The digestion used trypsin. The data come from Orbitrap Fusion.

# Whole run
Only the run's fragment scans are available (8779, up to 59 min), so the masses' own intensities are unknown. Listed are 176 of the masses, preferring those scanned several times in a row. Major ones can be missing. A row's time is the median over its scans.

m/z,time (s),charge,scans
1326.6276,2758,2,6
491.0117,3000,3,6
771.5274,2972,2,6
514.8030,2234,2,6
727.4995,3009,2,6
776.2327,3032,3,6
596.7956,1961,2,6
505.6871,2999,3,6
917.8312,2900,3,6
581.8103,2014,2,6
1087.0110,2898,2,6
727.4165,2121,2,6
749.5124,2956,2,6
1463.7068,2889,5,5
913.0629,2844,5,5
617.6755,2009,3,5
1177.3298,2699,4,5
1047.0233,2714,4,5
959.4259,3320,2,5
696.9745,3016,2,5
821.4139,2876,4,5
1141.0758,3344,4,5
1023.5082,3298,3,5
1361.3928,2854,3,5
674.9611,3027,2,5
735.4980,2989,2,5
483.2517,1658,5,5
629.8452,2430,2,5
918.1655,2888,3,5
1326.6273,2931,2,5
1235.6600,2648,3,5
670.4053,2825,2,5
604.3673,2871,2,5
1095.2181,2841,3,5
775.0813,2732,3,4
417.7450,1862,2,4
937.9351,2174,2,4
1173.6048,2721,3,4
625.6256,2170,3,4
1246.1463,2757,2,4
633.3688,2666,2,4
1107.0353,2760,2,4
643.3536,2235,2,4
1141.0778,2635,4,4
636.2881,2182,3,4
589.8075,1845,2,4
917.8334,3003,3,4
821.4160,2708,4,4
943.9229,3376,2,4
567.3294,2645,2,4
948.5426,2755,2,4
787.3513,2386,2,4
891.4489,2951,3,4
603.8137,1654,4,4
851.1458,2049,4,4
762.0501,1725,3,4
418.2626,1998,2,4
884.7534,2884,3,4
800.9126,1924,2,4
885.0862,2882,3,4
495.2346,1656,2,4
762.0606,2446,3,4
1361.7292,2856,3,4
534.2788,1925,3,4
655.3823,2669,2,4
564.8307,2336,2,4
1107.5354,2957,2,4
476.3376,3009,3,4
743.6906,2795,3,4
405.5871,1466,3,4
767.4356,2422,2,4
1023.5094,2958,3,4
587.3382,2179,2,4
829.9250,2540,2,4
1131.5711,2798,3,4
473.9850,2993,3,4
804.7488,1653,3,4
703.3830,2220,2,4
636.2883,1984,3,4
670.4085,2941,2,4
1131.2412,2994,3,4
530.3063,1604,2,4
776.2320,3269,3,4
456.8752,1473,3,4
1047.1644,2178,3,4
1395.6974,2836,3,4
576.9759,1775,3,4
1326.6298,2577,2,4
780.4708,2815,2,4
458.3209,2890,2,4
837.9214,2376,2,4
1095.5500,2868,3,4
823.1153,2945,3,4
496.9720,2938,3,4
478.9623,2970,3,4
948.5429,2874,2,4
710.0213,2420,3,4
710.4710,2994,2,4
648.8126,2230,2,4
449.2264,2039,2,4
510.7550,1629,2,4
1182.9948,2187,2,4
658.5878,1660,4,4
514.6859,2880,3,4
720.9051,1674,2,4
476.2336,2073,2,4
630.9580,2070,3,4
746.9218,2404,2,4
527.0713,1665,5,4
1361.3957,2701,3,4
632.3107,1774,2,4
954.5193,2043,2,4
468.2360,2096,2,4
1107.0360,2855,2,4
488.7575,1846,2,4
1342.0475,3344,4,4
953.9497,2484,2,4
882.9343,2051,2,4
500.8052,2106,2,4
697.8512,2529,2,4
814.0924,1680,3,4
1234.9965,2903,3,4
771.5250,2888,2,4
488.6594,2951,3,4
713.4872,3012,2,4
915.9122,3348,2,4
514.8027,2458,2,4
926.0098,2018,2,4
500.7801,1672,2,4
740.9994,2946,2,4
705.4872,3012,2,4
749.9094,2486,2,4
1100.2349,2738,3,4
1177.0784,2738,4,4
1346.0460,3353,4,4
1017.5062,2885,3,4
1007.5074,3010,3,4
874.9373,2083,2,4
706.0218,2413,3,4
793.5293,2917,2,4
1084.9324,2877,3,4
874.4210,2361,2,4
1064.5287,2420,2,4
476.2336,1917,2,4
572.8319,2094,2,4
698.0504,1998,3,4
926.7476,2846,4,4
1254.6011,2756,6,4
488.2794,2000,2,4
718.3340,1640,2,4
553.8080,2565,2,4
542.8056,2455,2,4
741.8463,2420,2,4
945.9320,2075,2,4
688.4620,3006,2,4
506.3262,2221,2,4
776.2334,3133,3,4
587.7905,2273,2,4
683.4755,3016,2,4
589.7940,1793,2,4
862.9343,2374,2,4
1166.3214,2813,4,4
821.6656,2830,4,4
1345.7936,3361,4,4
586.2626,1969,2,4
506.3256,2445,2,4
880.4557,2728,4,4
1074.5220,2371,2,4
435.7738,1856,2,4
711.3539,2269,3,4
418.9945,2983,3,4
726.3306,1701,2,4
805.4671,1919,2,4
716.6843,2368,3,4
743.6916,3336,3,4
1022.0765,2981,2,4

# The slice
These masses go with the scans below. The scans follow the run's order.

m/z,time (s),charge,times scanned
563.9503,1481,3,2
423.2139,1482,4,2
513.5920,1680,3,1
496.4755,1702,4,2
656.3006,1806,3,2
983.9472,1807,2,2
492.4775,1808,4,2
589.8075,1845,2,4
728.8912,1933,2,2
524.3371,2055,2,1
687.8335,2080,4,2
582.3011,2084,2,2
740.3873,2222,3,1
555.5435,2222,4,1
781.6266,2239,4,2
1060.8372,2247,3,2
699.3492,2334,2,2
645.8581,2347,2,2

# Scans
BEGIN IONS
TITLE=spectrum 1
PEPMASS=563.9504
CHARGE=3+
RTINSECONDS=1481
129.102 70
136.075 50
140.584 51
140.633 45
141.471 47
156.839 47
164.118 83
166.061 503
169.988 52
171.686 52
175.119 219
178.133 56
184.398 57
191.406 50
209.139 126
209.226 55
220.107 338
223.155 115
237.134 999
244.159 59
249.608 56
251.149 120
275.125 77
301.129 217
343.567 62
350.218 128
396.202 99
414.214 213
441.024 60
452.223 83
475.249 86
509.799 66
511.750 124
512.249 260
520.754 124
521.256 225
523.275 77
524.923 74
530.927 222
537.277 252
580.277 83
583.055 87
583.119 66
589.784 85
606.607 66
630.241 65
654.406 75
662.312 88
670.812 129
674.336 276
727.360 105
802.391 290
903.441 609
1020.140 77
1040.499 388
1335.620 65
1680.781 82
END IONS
Putative peptide: VHIYHHTQHNTFR
Match confidence: near certain
Interpreted peaks: imm. Y at 136.075 | y1 at 175.119 | a2 at 209.139 | int. HI-CO at 223.155 | b2 at 237.134 | int. HI at 251.149 | int. HH at 275.125 | int. YH at 301.129 | b3 at 350.218 | int. HIY at 414.214 | y7++ at 452.223 | y8-H2O++ at 511.750 | y8++ at 520.754 | y12+++ at 530.927 | y4 at 537.277 | y9-H2O++ at 580.277 | y10++ at 670.812 | y5 at 674.336 | y11++ at 727.360 | y6 at 802.391 | y7 at 903.441 | y8 at 1040.499

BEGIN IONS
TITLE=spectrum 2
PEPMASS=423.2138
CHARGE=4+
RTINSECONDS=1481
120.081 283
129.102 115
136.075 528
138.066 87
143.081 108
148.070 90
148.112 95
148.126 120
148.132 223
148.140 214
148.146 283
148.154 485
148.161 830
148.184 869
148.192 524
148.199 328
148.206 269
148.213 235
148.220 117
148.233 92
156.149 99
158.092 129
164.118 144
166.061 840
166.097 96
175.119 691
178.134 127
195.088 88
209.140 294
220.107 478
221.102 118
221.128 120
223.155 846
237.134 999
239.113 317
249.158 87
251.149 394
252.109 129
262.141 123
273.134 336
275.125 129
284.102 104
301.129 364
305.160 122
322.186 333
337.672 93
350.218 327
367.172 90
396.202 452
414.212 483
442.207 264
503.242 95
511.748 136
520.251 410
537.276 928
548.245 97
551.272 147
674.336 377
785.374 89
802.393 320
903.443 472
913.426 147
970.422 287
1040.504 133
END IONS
The same neutral mass as scan 1, at another charge and at about the same time. Recurring here: that scan's b2, b3, y1, y4, y5, y6, y7 and y8.
Putative peptide: VHIYHHTQHNTFR
Match confidence: near certain
Interpreted peaks: imm. F at 120.081 | imm. Y at 136.075 | y1-NH3 at 158.092 | y1 at 175.119 | a2 at 209.140 | b2 at 237.134 | y2-NH3 at 305.160 | y2 at 322.186 | y5++ at 337.672 | b3 at 350.218 | int. HTQ at 367.172 | int. HIY at 414.212 | y8-H2O++ at 511.748 | y4-NH3 at 520.251 | y4 at 537.276 | int. HIYH at 551.272 | y5 at 674.336 | y6-NH3 at 785.374 | y6 at 802.393 | y7 at 903.443 | y8 at 1040.504

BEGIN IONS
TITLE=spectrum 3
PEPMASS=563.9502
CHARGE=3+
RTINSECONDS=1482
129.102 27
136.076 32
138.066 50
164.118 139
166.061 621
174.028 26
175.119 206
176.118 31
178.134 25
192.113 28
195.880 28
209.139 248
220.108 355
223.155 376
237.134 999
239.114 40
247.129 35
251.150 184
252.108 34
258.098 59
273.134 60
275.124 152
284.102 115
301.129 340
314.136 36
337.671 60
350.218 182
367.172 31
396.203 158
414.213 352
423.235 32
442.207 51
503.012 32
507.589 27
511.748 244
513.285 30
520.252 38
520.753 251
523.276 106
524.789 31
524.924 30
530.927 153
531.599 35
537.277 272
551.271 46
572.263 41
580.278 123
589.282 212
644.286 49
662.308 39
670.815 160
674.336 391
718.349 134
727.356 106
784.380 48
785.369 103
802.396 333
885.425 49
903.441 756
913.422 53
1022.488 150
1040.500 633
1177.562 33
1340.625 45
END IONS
Same precursor as scan 1 and at about the same time. The peaks in common include that scan's y5, y6, y7, y8, y8++, y10++, y11++ and y12+++.
Putative peptide: VHIYHHTQHNTFR
Match confidence: near certain
Interpreted peaks: imm. Y at 136.076 | y1 at 175.119 | a2 at 209.139 | int. HI-CO at 223.155 | b2 at 237.134 | int. HT at 239.114 | int. HH-CO at 247.129 | int. HI at 251.150 | int. HN at 252.108 | int. YH-CO at 273.134 | int. HH at 275.124 | int. YH at 301.129 | y5++ at 337.671 | b3 at 350.218 | int. HTQ at 367.172 | int. HIY at 414.213 | y3 at 423.235 | y8-H2O++ at 511.748 | b4 at 513.285 | y4-NH3 at 520.252 | y8++ at 520.753 | y12+++ at 530.927 | y4 at 537.277 | int. HIYH at 551.271 | y9-H2O++ at 580.278 | y9++ at 589.282 | y10++ at 670.815 | y5 at 674.336 | y11-H2O++ at 718.349 | y11++ at 727.356 | y6-H2O at 784.380 | y6-NH3 at 785.369 | y6 at 802.396 | y7-H2O at 885.425 | y7 at 903.441 | y8-H2O at 1022.488 | y8 at 1040.500 | y9 at 1177.562 | y10 at 1340.625

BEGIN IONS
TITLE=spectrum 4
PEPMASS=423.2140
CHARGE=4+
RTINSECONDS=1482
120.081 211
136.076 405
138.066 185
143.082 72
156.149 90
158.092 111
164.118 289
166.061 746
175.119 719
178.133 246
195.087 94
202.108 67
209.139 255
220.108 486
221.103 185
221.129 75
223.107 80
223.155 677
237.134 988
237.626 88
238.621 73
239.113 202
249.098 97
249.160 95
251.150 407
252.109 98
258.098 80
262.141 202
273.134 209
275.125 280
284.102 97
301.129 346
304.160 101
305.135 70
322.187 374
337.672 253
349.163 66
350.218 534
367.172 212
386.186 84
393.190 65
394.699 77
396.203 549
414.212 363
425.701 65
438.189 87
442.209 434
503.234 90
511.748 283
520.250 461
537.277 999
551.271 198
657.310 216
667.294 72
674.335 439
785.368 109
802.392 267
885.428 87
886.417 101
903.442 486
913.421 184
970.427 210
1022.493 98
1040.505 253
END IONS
Same precursor as scan 2 and at about the same time. The peaks in common include that scan's y1, y2, y4, y5, y5++, y6, y7 and y8.
Putative peptide: VHIYHHTQHNTFR
Match confidence: near certain
Interpreted peaks: imm. F at 120.081 | imm. Y at 136.076 | y1-NH3 at 158.092 | y1 at 175.119 | a2 at 209.139 | int. HT-H2O at 221.103 | int. HI-CO at 223.155 | b2 at 237.134 | int. HT at 239.113 | int. HI at 251.150 | int. HN at 252.109 | int. YH-CO at 273.134 | int. HH at 275.125 | int. YH at 301.129 | y2 at 322.187 | y5++ at 337.672 | int. HTQ-H2O at 349.163 | b3 at 350.218 | int. HTQ at 367.172 | y9+++ at 393.190 | int. HIY at 414.212 | int. YHH at 438.189 | y8-H2O++ at 511.748 | y4-NH3 at 520.250 | y4 at 537.277 | int. HIYH at 551.271 | y5-NH3 at 657.310 | y5 at 674.335 | y6-NH3 at 785.368 | y6 at 802.392 | y7-H2O at 885.428 | y7-NH3 at 886.417 | y7 at 903.442 | y8-H2O at 1022.493 | y8 at 1040.505

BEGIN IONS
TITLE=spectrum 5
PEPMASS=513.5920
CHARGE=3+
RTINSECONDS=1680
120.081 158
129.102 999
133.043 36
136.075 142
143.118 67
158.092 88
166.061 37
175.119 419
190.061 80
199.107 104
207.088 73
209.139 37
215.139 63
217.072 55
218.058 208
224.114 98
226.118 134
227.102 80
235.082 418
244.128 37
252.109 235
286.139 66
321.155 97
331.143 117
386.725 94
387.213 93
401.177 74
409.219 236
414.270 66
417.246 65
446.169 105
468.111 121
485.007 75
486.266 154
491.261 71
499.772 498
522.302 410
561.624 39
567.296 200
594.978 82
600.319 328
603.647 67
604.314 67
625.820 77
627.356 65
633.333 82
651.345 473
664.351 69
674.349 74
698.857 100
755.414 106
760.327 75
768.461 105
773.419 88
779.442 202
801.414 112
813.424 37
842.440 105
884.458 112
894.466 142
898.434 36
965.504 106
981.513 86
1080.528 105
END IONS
Putative peptide: KC[+57.0215]GLDADKELAYR
Match confidence: near certain
Interpreted peaks: imm. C(cam) at 133.043 | imm. Y at 136.075 | y1-NH3 at 158.092 | y1 at 175.119 | int. GLD at 286.139 | y2-NH3 at 321.155 | int. C[+57.0215]GL at 331.143 | y3 at 409.219 | int. C[+57.0215]GLD at 446.169 | y4 at 522.302 | y11++ at 625.820 | y5-H2O at 633.333 | y5 at 651.345 | b7 at 760.327 | y6 at 779.442 | y7 at 894.466 | y8 at 965.504 | y9 at 1080.528

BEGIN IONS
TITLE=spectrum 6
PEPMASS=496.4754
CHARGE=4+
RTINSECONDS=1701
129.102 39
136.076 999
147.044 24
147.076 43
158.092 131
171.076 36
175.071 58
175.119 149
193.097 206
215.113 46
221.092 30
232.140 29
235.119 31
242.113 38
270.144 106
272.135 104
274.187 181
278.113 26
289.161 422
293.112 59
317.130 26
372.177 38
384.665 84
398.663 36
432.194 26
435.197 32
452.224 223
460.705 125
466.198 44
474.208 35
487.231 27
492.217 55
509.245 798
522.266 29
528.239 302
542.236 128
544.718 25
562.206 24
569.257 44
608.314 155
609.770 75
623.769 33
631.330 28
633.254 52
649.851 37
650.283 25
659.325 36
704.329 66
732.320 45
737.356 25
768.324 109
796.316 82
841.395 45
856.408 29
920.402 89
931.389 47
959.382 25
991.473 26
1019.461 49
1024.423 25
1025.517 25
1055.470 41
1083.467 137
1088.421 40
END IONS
Putative peptide: SSLPHHM[+15.9949]GGYYEVGYGGR
Match confidence: near certain
Interpreted peaks: imm. Y at 136.076 | a2 at 147.076 | y1-NH3 at 158.092 | b2 at 175.071 | y1 at 175.119 | int. GY-CO at 193.097 | y2-NH3 at 215.113 | int. GY at 221.092 | y2 at 232.140 | int. PH at 235.119 | b3-H2O at 270.144 | y3-NH3 at 272.135 | int. GGY at 278.113 | y3 at 289.161 | int. YE at 293.112 | int. PHH at 372.177 | b8++ at 432.194 | y4-NH3 at 435.197 | y4 at 452.224 | b9++ at 460.705 | b13+++ at 492.217 | y5 at 509.245 | b5 at 522.266 | b10++ at 542.236 | y6 at 608.314 | b11++ at 623.769 | a6 at 631.330 | int. PHHM[+15.9949]GG at 633.254 | b6 at 659.325 | y7 at 737.356 | b9-CH4SO at 856.408 | b9 at 920.402 | b10-CH4SO at 1019.461 | a10 at 1055.470 | b10 at 1083.467

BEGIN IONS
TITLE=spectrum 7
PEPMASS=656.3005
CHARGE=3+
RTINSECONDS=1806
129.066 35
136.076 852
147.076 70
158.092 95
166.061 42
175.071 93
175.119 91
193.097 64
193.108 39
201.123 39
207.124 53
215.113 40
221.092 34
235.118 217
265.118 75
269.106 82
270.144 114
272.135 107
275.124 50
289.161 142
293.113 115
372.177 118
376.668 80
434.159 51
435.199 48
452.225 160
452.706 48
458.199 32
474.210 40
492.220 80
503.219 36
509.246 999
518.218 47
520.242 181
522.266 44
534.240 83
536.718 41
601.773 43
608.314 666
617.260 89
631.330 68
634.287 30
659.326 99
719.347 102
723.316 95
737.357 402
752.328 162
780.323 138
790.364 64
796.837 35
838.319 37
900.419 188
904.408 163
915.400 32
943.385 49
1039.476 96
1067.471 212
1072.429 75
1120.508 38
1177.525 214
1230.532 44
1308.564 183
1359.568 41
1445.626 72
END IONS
Compared with scan 6, the neutral mass is about 15.99 Da lighter. Recurring here: that scan's b5, b6, y1, y3, y4, y5, y6 and y7. Shifted by that mass, divided by the ion's charge: scan 6's b9 to 904.408, b9++ to 452.706, b10 to 1067.471, b10++ to 534.240.
Putative peptide: SSLPHHMGGYYEVGYGGR
Match confidence: near certain
Interpreted peaks: imm. Y at 136.076 | a2 at 147.076 | y1-NH3 at 158.092 | b2 at 175.071 | y1 at 175.119 | int. GY-CO at 193.097 | int. SL at 201.123 | int. PH-CO at 207.124 | y2-NH3 at 215.113 | int. GY at 221.092 | int. PH at 235.118 | int. YE-CO at 265.118 | int. HM at 269.106 | b3-H2O at 270.144 | y3-NH3 at 272.135 | int. HH at 275.124 | y3 at 289.161 | int. YE at 293.113 | int. PHH at 372.177 | y4-NH3 at 435.199 | y4 at 452.225 | b9++ at 452.706 | y5-NH3 at 492.220 | int. PHHM at 503.219 | y5 at 509.246 | b5 at 522.266 | b10++ at 534.240 | y6 at 608.314 | int. PHHMGG at 617.260 | a6 at 631.330 | b6 at 659.326 | y7-H2O at 719.347 | y13++ at 723.316 | y7 at 737.357 | b7 at 790.364 | y8 at 900.419 | b9 at 904.408 | a10 at 1039.476 | b10 at 1067.471 | y10 at 1120.508 | y11 at 1177.525 | b11 at 1230.532 | y12 at 1308.564 | b12 at 1359.568 | y13 at 1445.626

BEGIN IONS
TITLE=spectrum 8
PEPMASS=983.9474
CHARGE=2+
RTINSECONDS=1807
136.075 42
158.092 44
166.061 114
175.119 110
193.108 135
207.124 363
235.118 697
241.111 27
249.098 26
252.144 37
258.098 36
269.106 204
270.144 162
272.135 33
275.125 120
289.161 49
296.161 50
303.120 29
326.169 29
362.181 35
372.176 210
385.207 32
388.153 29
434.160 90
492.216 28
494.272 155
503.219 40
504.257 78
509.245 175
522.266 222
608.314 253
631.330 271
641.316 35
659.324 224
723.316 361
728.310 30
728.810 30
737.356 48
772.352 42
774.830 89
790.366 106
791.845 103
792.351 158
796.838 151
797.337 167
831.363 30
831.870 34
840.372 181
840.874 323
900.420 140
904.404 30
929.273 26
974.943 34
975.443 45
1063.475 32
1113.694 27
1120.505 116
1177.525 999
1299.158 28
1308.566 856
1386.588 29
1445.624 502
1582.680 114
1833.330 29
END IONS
The same neutral mass as scan 7, at another charge and at about the same time. The peaks in common include scan 7's y6, y7, y8, y10, y11, y12, y13 and y13++.
Putative peptide: SSLPHHMGGYYEVGYGGR
Match confidence: near certain
Interpreted peaks: imm. Y at 136.075 | y1-NH3 at 158.092 | y1 at 175.119 | int. PH-CO at 207.124 | int. PH at 235.118 | int. HM-CO at 241.111 | int. HM at 269.106 | b3-H2O at 270.144 | y3-NH3 at 272.135 | int. HH at 275.125 | y3 at 289.161 | int. PHH at 372.176 | b4 at 385.207 | y5-NH3 at 492.216 | a5 at 494.272 | int. PHHM at 503.219 | b5-H2O at 504.257 | y5 at 509.245 | b5 at 522.266 | y6 at 608.314 | a6 at 631.330 | b6-H2O at 641.316 | b6 at 659.324 | y13++ at 723.316 | y7 at 737.356 | b7-H2O at 772.352 | b7 at 790.366 | y14++ at 791.845 | y14++ isotope at 792.351 | y15-H2O++ at 831.363 | y15-H2O++ isotope at 831.870 | y15++ at 840.372 | y15++ isotope at 840.874 | y8 at 900.420 | b9 at 904.404 | precursor-H2O++ at 974.943 | precursor-H2O++ isotope at 975.443 | y9 at 1063.475 | y10 at 1120.505 | y11 at 1177.525 | y12 at 1308.566 | y13 at 1445.624 | y14 at 1582.680

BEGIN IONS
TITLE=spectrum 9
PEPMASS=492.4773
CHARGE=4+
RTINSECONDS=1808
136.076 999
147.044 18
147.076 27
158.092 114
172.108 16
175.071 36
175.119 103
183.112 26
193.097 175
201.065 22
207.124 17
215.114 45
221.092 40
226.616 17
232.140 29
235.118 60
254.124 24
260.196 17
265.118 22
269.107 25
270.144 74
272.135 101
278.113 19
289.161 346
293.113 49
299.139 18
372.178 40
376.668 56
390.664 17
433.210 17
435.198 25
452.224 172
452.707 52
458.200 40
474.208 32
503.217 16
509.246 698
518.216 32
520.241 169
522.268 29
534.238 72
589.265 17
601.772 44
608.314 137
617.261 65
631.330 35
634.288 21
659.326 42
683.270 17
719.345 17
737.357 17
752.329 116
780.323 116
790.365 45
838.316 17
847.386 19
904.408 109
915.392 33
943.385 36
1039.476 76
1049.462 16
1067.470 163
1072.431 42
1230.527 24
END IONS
Same neutral mass as scan 8, at another charge and at about the same time. Shared peaks include scan 8's b6, b7, b9, y1, y3, y5, y6 and y7.
Putative peptide: SSLPHHMGGYYEVGYGGR
Match confidence: near certain
Interpreted peaks: imm. Y at 136.076 | a2 at 147.076 | y1-NH3 at 158.092 | b2 at 175.071 | y1 at 175.119 | int. GY-CO at 193.097 | int. PH-CO at 207.124 | y2-NH3 at 215.114 | int. GY at 221.092 | y4++ at 226.616 | y2 at 232.140 | int. PH at 235.118 | int. YE-CO at 265.118 | int. HM at 269.107 | b3-H2O at 270.144 | y3-NH3 at 272.135 | int. GGY at 278.113 | y3 at 289.161 | int. YE at 293.113 | int. PHH at 372.178 | y4-NH3 at 435.198 | y4 at 452.224 | b9++ at 452.707 | int. PHHM at 503.217 | y5 at 509.246 | b5 at 522.268 | b10++ at 534.238 | y11++ at 589.265 | y6 at 608.314 | int. PHHMGG at 617.261 | a6 at 631.330 | b6 at 659.326 | y7-H2O at 719.345 | y7 at 737.357 | b7 at 790.365 | b8 at 847.386 | b9 at 904.408 | a10 at 1039.476 | b10-H2O at 1049.462 | b10 at 1067.470 | b11 at 1230.527

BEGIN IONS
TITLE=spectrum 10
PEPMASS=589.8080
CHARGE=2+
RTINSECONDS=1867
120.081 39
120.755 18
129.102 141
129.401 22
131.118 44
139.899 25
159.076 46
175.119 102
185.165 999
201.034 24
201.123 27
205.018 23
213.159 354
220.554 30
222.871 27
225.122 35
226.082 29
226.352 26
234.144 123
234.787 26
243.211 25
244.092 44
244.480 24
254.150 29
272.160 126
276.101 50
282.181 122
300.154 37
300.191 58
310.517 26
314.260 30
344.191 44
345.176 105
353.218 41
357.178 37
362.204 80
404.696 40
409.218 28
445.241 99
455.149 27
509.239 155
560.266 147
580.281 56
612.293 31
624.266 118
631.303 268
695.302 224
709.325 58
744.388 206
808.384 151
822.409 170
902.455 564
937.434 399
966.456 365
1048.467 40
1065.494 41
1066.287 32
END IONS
Putative peptide: VISALADM[+15.9949]QSK
Match confidence: near certain
Interpreted peaks: y1-H2O at 129.102 | int. SA at 159.076 | a2 at 185.165 | int. IS at 201.123 | b2 at 213.159 | y2 at 234.144 | int. ISA-H2O at 254.150 | int. ISA at 272.160 | int. M[+15.9949]Q at 276.101 | b3-H2O at 282.181 | int. LAD at 300.154 | b3 at 300.191 | y3-H2O at 344.191 | y3-NH3 at 345.176 | b4-H2O at 353.218 | y3 at 362.204 | y7++ at 404.696 | y4-CH4SO at 445.241 | y4 at 509.239 | y5-CH4SO at 560.266 | y5 at 624.266 | y6-CH4SO at 631.303 | y6 at 695.302 | y7-CH4SO at 744.388 | y7 at 808.384 | y9-CH4SO at 902.455 | y9 at 966.456

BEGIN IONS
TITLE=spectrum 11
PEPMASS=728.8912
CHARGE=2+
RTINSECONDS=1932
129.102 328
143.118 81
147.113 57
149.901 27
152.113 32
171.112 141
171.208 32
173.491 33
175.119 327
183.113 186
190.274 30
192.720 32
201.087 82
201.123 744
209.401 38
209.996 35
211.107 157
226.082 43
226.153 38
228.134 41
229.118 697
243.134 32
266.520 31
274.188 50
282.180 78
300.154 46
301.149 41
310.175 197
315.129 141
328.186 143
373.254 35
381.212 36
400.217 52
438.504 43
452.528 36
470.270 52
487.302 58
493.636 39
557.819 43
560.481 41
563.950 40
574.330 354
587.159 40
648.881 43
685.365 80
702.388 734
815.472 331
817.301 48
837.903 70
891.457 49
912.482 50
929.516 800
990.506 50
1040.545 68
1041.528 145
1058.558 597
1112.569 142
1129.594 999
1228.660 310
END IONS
Putative peptide: EVVAENLQSNVVR
Match confidence: near certain
Interpreted peaks: int. VA-CO at 143.118 | int. VA at 171.112 | y1 at 175.119 | int. AE at 201.087 | a2 at 201.123 | b2-H2O at 211.107 | int. NL at 228.134 | b2 at 229.118 | y2 at 274.188 | int. VAE at 300.154 | int. SNV at 301.149 | b3-H2O at 310.175 | int. AEN at 315.129 | b3 at 328.186 | y3 at 373.254 | b4-H2O at 381.212 | int. SNVV at 400.217 | y4-NH3 at 470.270 | y4 at 487.302 | y5 at 574.330 | y6-NH3 at 685.365 | y6 at 702.388 | y7 at 815.472 | y8-NH3 at 912.482 | y8 at 929.516 | y9-H2O at 1040.545 | y9-NH3 at 1041.528 | y9 at 1058.558 | y10-NH3 at 1112.569 | y10 at 1129.594 | y11 at 1228.660

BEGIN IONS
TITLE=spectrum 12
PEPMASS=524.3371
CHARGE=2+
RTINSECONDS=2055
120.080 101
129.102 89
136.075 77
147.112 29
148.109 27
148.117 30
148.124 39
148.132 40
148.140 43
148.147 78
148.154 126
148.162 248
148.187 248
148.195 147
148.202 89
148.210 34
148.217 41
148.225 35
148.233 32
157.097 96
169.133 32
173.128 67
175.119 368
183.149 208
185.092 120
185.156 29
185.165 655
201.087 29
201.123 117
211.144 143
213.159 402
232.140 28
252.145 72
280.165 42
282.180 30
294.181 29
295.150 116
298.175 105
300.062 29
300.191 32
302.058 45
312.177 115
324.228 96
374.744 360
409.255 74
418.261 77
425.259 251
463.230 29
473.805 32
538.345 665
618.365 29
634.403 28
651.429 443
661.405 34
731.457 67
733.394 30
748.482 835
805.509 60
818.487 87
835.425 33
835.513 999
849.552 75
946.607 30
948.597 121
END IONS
Putative peptide: VLSPLLLHR
Match confidence: near certain
Interpreted peaks: int. SP-CO at 157.097 | int. LS-CO at 173.128 | y1 at 175.119 | int. PL-CO at 183.149 | int. SP at 185.092 | a2 at 185.165 | int. LS at 201.123 | int. PL at 211.144 | b2 at 213.159 | int. LSP-H2O at 280.165 | b3-H2O at 282.180 | y2-NH3 at 295.150 | int. LSP at 298.175 | b3 at 300.191 | y2 at 312.177 | int. PLL at 324.228 | y6++ at 374.744 | y7-H2O++ at 409.255 | y7++ at 418.261 | y3 at 425.259 | y4 at 538.345 | y5-NH3 at 634.403 | y5 at 651.429 | y6-NH3 at 731.457 | y6 at 748.482 | y7-NH3 at 818.487 | y7 at 835.513 | y8 at 948.597

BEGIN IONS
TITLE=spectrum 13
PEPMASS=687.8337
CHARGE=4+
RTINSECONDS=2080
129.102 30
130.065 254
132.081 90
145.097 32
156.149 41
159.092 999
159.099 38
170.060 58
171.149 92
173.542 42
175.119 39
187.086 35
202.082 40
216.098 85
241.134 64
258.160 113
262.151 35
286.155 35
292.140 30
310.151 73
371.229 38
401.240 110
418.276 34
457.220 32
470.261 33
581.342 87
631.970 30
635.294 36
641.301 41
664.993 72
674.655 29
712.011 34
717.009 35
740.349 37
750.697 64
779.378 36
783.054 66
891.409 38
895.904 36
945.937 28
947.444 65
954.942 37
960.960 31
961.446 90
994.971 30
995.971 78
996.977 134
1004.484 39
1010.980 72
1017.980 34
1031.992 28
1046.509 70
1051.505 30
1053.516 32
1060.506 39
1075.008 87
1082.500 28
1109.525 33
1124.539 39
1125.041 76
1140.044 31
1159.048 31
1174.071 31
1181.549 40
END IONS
Putative peptide: unidentified

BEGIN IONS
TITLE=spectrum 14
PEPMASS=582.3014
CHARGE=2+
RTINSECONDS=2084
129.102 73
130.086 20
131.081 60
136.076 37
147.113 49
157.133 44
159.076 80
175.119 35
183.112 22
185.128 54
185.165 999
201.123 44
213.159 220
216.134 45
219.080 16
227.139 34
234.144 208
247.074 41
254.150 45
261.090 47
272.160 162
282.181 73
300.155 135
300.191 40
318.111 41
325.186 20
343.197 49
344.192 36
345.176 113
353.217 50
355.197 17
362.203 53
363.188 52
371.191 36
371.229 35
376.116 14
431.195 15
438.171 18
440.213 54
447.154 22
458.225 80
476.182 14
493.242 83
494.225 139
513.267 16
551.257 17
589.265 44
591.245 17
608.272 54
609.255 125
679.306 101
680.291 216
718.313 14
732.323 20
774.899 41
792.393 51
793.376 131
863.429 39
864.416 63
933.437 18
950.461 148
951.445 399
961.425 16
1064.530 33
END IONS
Compared with scan 10, this peptide measures about 15.01 Da lighter. Recurring here: scan 10's b2, b3 and y2. Shifted by that mass: that scan's y4 to 494.225, y5 to 609.255, y6 to 680.291, y7 to 793.376, y9 to 951.445.
Putative peptide: VISALADMQ[+0.9840]SK
Match confidence: very likely
Interpreted peaks: y1-H2O at 129.102 | y1-NH3 at 130.086 | int. SA-CO at 131.081 | y1 at 147.113 | int. AL-CO at 157.133 | int. SA at 159.076 | int. IS-H2O at 183.112 | int. AL at 185.128 | a2 at 185.165 | int. IS at 201.123 | b2 at 213.159 | y2-H2O at 216.134 | int. DM-CO at 219.080 | y2 at 234.144 | int. DM at 247.074 | int. ISA-H2O at 254.150 | int. MQ[+0.9840] at 261.090 | int. ISA at 272.160 | b3-H2O at 282.181 | int. LAD at 300.155 | b3 at 300.191 | int. ADM at 318.111 | int. SALA at 343.197 | y3-H2O at 345.176 | b4-H2O at 353.217 | y3 at 363.188 | int. ALAD at 371.191 | b4 at 371.229 | int. DMQ[+0.9840] at 376.116 | int. LADM at 431.195 | int. ADMQ[+0.9840] at 447.154 | y4 at 494.225 | y5-H2O at 591.245 | y5 at 609.255 | y6 at 680.291 | y7 at 793.376 | y8 at 864.416 | y9-H2O at 933.437 | y9 at 951.445 | y10 at 1064.530

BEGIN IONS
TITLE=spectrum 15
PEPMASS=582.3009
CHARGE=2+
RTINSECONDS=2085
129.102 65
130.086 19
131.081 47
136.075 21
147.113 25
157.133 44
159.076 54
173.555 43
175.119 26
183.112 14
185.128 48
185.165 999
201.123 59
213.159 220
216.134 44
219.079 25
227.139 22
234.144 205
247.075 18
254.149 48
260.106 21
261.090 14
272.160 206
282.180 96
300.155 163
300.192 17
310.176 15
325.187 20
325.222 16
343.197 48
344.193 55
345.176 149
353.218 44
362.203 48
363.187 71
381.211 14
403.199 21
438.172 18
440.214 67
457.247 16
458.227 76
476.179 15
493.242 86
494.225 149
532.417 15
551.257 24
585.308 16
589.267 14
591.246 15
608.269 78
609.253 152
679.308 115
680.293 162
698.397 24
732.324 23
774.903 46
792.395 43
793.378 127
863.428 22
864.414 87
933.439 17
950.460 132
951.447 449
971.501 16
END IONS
The same precursor as scan 14 and at about the same time. Recurring here: scan 14's y2, y3, y4, y5, y6, y7, y8 and y9.
Putative peptide: VISALADMQ[+0.9840]SK
Match confidence: likely
Interpreted peaks: y1-H2O at 129.102 | y1-NH3 at 130.086 | int. SA-CO at 131.081 | y1 at 147.113 | int. AL-CO at 157.133 | int. SA at 159.076 | int. IS-H2O at 183.112 | int. AL at 185.128 | a2 at 185.165 | int. IS at 201.123 | b2 at 213.159 | y2-H2O at 216.134 | int. DM-CO at 219.079 | y2 at 234.144 | int. DM at 247.075 | int. ISA-H2O at 254.149 | int. MQ[+0.9840] at 261.090 | int. ISA at 272.160 | b3-H2O at 282.180 | int. LAD at 300.155 | b3 at 300.192 | int. SALA at 343.197 | y3-H2O at 345.176 | b4-H2O at 353.218 | y3 at 363.187 | y4 at 494.225 | y5-H2O at 591.246 | y5 at 609.253 | y6 at 680.293 | y7 at 793.378 | y8 at 864.414 | y9-H2O at 933.439 | y9 at 951.447

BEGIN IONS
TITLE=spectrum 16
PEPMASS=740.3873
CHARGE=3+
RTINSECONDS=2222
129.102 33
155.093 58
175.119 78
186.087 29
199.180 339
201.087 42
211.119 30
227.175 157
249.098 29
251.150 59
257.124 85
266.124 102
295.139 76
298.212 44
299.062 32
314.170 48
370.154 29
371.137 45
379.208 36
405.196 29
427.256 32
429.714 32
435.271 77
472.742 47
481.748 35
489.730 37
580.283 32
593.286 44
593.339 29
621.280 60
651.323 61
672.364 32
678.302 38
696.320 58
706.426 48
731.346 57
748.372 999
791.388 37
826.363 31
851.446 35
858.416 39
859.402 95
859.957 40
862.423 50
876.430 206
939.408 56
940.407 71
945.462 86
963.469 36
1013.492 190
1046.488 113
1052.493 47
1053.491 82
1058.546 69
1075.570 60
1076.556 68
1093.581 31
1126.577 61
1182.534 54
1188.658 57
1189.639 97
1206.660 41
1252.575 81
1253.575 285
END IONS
Putative peptide: QGAMLHGLATLLHQPAYNQR
Match confidence: near certain
Interpreted peaks: y1 at 175.119 | b2 at 186.087 | int. LL-CO at 199.180 | int. LL at 227.175 | int. LH at 251.150 | b3 at 257.124 | int. HQ at 266.124 | b4-H2O at 370.154 | b4-NH3 at 371.137 | int. LHQ at 379.208 | b10-H2O++ at 481.748 | y4 at 580.283 | b6-NH3 at 621.280 | y5 at 651.323 | b13++ at 672.364 | b7-NH3 at 678.302 | y6-NH3 at 731.346 | y6 at 748.372 | b8-NH3 at 791.388 | y15-NH3++ at 851.446 | y7-NH3 at 859.402 | y15++ at 859.957 | b9-NH3 at 862.423 | y7 at 876.430 | b10-NH3 at 963.469 | y8 at 1013.492 | b11-H2O at 1075.570 | b11-NH3 at 1076.556 | b11 at 1093.581 | y9 at 1126.577 | b12-H2O at 1188.658 | b12-NH3 at 1189.639 | b12 at 1206.660

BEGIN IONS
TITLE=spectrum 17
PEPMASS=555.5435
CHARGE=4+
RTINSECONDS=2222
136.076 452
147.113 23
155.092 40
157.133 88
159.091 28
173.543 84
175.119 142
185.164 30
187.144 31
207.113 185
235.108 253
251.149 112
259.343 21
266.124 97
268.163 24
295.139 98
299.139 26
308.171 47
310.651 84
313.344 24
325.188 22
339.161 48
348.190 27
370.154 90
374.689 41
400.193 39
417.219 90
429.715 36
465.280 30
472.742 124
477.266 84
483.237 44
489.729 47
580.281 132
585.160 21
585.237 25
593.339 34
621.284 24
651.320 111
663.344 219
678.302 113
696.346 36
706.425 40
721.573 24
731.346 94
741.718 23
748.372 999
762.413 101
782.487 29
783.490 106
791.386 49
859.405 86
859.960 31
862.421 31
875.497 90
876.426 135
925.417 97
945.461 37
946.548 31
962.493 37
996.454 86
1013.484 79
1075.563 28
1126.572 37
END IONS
The same neutral mass as scan 16, at another charge and at about the same time. Shared peaks include that scan's y1, y4, y5, y6, y7, y8, y9 and y15++.
Putative peptide: QGAMLHGLATLLHQPAYNQR
Match confidence: very likely
Interpreted peaks: imm. Y at 136.076 | y1 at 175.119 | int. LH at 251.149 | int. HQ at 266.124 | int. LHG at 308.171 | b6-H2O++ at 310.651 | b7-H2O++ at 339.161 | b4-H2O at 370.154 | y6++ at 374.689 | y3-NH3 at 400.193 | y3 at 417.219 | int. TLLH at 465.280 | b5-H2O at 483.237 | y4 at 580.281 | b6-NH3 at 621.284 | y5 at 651.320 | b7-NH3 at 678.302 | y6-NH3 at 731.346 | y6 at 748.372 | b8-NH3 at 791.386 | y7-NH3 at 859.405 | y15++ at 859.960 | b9-NH3 at 862.421 | y7 at 876.426 | b10-H2O at 962.493 | y8-NH3 at 996.454 | y8 at 1013.484 | b11-H2O at 1075.563 | y9 at 1126.572
Likely co-fragmented peptide: YALVWGSSVK [z=2] - y1 at 147.113 | b2 at 235.108 | b3 at 348.190 | y5 at 477.266 | y6 at 663.344 | y7 at 762.413 | y8 at 875.497

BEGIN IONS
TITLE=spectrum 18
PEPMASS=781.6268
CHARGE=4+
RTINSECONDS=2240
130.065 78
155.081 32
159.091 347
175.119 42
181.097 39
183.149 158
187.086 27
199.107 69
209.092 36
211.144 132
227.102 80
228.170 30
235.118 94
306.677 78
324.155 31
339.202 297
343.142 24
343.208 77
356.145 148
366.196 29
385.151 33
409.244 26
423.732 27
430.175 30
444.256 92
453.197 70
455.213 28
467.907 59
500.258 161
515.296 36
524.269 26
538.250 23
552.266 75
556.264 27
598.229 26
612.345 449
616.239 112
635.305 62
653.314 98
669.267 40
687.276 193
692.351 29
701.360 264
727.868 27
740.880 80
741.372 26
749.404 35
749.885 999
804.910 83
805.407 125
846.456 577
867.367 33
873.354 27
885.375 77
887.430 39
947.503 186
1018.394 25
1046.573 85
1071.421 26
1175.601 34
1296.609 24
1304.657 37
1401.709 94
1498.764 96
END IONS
Putative peptide: ESWPGMGSGEAPTPLQPPEEVTPHPATPAR
Match confidence: very likely
Interpreted peaks: int. PG at 155.081 | imm. W at 159.091 | y1 at 175.119 | int. PT-H2O at 181.097 | int. PL-CO at 183.149 | int. PT at 199.107 | int. PE-H2O at 209.092 | int. PL at 211.144 | int. PE at 227.102 | int. PH at 235.118 | y6++ at 306.677 | int. PPE at 324.155 | int. PLQ at 339.202 | int. PGMG at 343.142 | y3 at 343.208 | int. PEE at 356.145 | b3-H2O at 385.151 | int. PTPL at 409.244 | y8++ at 423.732 | int. PGMGS at 430.175 | y4 at 444.256 | int. PPEE at 453.197 | int. PEEV at 455.213 | y13+++ at 467.907 | y14+++ at 500.258 | y5 at 515.296 | int. PPEEV at 552.266 | int. PEEVT at 556.264 | y6 at 612.345 | int. PPEEVT at 653.314 | y13-H2O++ at 692.351 | y13++ at 701.360 | y14-H2O++ at 740.880 | y14-NH3++ at 741.372 | y7 at 749.404 | y14++ at 749.885 | y15-H2O++ at 804.910 | y15-NH3++ at 805.407 | y8 at 846.456 | y9 at 947.503 | b10 at 1018.394 | y10 at 1046.573 | b11-H2O at 1071.421 | y12 at 1304.657 | y13 at 1401.709 | y14 at 1498.764

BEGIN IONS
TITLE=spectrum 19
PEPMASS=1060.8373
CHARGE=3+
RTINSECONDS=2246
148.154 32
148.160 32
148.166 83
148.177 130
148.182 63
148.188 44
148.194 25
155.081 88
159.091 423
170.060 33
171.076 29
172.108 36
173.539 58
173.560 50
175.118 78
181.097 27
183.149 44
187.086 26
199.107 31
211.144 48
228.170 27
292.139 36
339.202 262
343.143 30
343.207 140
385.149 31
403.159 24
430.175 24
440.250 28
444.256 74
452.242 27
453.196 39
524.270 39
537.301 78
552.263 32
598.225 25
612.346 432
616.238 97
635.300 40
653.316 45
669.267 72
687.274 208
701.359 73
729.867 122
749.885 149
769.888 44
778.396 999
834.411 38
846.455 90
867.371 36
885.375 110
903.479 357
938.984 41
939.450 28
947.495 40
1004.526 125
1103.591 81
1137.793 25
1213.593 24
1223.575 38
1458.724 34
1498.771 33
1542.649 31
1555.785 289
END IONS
Putative peptide: ESWPGMGSGEAPTPLQPPEEVTPH[+57.0215]PATPAR
Match confidence: toss-up
Interpreted peaks: int. PG at 155.081 | imm. W at 159.091 | y3++ at 172.108 | y1 at 175.118 | int. PT-H2O at 181.097 | int. PL-CO at 183.149 | int. PT at 199.107 | int. PL at 211.144 | int. PH[+57.0215] at 292.139 | int. PLQ at 339.202 | int. PGMG at 343.143 | y3 at 343.207 | b3-H2O at 385.149 | b3 at 403.159 | int. PGMGS at 430.175 | int. TPLQ at 440.250 | y4 at 444.256 | y8++ at 452.242 | int. PPEE at 453.196 | int. PTPLQ at 537.301 | int. PPEEV at 552.263 | y6 at 612.346 | int. PPEEVT at 653.316 | y13++ at 729.867 | y14-NH3++ at 769.888 | y14++ at 778.396 | y8 at 903.479 | y17-NH3++ at 938.984 | y17++ at 947.495 | y9 at 1004.526 | y10 at 1103.591 | y13 at 1458.724 | y14 at 1555.785

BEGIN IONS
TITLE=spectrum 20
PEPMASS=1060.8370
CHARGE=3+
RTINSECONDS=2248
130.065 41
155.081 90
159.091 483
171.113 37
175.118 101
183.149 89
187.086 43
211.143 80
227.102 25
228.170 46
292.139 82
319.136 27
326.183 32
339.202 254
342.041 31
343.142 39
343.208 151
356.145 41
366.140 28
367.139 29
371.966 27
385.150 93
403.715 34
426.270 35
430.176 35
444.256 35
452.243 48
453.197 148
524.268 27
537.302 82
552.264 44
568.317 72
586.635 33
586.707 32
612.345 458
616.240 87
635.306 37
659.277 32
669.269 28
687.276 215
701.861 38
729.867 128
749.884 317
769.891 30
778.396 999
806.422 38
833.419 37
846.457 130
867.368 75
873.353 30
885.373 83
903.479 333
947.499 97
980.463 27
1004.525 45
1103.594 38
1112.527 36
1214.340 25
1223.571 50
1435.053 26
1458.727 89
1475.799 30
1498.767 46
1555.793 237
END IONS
Putative peptide: ESWPGMGSGEAPTPLQPPEEVTPH[+57.0215]PATPAR
Match confidence: toss-up
Interpreted peaks: int. PG at 155.081 | imm. W at 159.091 | y1 at 175.118 | int. PL-CO at 183.149 | int. PL at 211.143 | int. PE at 227.102 | int. PH[+57.0215] at 292.139 | y3-NH3 at 326.183 | int. PLQ at 339.202 | int. PGMG at 343.142 | y3 at 343.208 | int. PEE at 356.145 | b3-H2O at 385.150 | y7++ at 403.715 | int. PGMGS at 430.176 | y4 at 444.256 | y8++ at 452.243 | int. PPEE at 453.197 | int. PTPLQ at 537.302 | int. PPEEV at 552.264 | y6 at 612.345 | y13++ at 729.867 | y14++ at 778.396 | y7 at 806.422 | y15-H2O++ at 833.419 | y8 at 903.479 | y17++ at 947.499 | y9 at 1004.525 | y10 at 1103.594 | y13 at 1458.727 | y14 at 1555.793

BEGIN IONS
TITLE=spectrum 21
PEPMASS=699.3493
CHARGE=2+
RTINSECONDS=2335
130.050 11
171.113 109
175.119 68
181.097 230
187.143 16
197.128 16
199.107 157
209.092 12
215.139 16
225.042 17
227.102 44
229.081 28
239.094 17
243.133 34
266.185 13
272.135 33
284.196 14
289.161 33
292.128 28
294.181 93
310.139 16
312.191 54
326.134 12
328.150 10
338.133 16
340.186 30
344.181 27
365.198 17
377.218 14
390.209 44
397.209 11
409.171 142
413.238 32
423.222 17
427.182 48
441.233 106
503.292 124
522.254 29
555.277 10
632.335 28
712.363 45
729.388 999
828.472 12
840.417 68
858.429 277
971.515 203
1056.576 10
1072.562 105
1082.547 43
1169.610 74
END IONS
Putative peptide: [+42.0106]-GEPTLEPELTNR
Match confidence: near certain
Interpreted peaks: int. PT-CO at 171.113 | y1 at 175.119 | int. PT-H2O at 181.097 | int. TL-CO at 187.143 | int. TL-H2O at 197.128 | int. PT at 199.107 | int. EP-H2O at 209.092 | int. TL at 215.139 | int. EP at 227.102 | b2 at 229.081 | int. LE at 243.133 | y2-NH3 at 272.135 | y2 at 289.161 | int. PTL-H2O at 294.181 | int. EPT-H2O at 310.139 | int. PTL at 312.191 | b3 at 326.134 | int. EPT at 328.150 | int. LEP at 340.186 | int. TLE at 344.181 | y6++ at 365.198 | y3 at 390.209 | b4-H2O at 409.171 | b4 at 427.182 | int. EPTL at 441.233 | y4 at 503.292 | b5-H2O at 522.254 | int. PELTN at 555.277 | y5 at 632.335 | y6-NH3 at 712.363 | y6 at 729.388 | y7-H2O at 840.417 | y7 at 858.429 | y8 at 971.515 | y9 at 1072.562 | y10 at 1169.610

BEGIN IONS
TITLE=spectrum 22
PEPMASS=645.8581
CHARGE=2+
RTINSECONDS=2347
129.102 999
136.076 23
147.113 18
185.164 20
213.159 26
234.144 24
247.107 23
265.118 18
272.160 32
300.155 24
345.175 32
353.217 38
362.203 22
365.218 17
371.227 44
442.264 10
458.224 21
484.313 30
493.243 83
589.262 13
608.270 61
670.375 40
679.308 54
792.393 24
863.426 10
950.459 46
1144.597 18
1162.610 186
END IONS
Putative peptide: KVISALADMQSK
Match confidence: near certain
Interpreted peaks: y1-H2O at 129.102 | y1 at 147.113 | y2 at 234.144 | int. ISA at 272.160 | int. LAD at 300.155 | y3-NH3 at 345.175 | y3 at 362.203 | int. VISA at 371.227 | y4 at 493.243 | y5 at 608.270 | y6 at 679.308 | y7 at 792.393 | y8 at 863.426 | y9 at 950.459 | b11 at 1144.597 | y11 at 1162.610

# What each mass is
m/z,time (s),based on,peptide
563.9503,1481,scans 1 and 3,VHIYHHTQHNTFR
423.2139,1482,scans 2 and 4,VHIYHHTQHNTFR
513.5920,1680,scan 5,KC[+57.0215]GLDADKELAYR
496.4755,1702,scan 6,SSLPHHM[+15.9949]GGYYEVGYGGR
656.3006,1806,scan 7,SSLPHHMGGYYEVGYGGR
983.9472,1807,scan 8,SSLPHHMGGYYEVGYGGR
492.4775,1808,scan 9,SSLPHHMGGYYEVGYGGR
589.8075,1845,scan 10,VISALADM[+15.9949]QSK
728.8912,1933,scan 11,EVVAENLQSNVVR
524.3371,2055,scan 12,VLSPLLLHR
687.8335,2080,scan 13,no label
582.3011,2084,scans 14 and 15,VISALADMQ[+0.9840]SK
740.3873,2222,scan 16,QGAMLHGLATLLHQPAYNQR
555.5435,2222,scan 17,QGAMLHGLATLLHQPAYNQR
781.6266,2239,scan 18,ESWPGMGSGEAPTPLQPPEEVTPHPATPAR
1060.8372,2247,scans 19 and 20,ESWPGMGSGEAPTPLQPPEEVTPH[+57.0215]PATPAR (only a guess)
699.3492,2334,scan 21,[+42.0106]-GEPTLEPELTNR
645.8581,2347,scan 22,KVISALADMQSK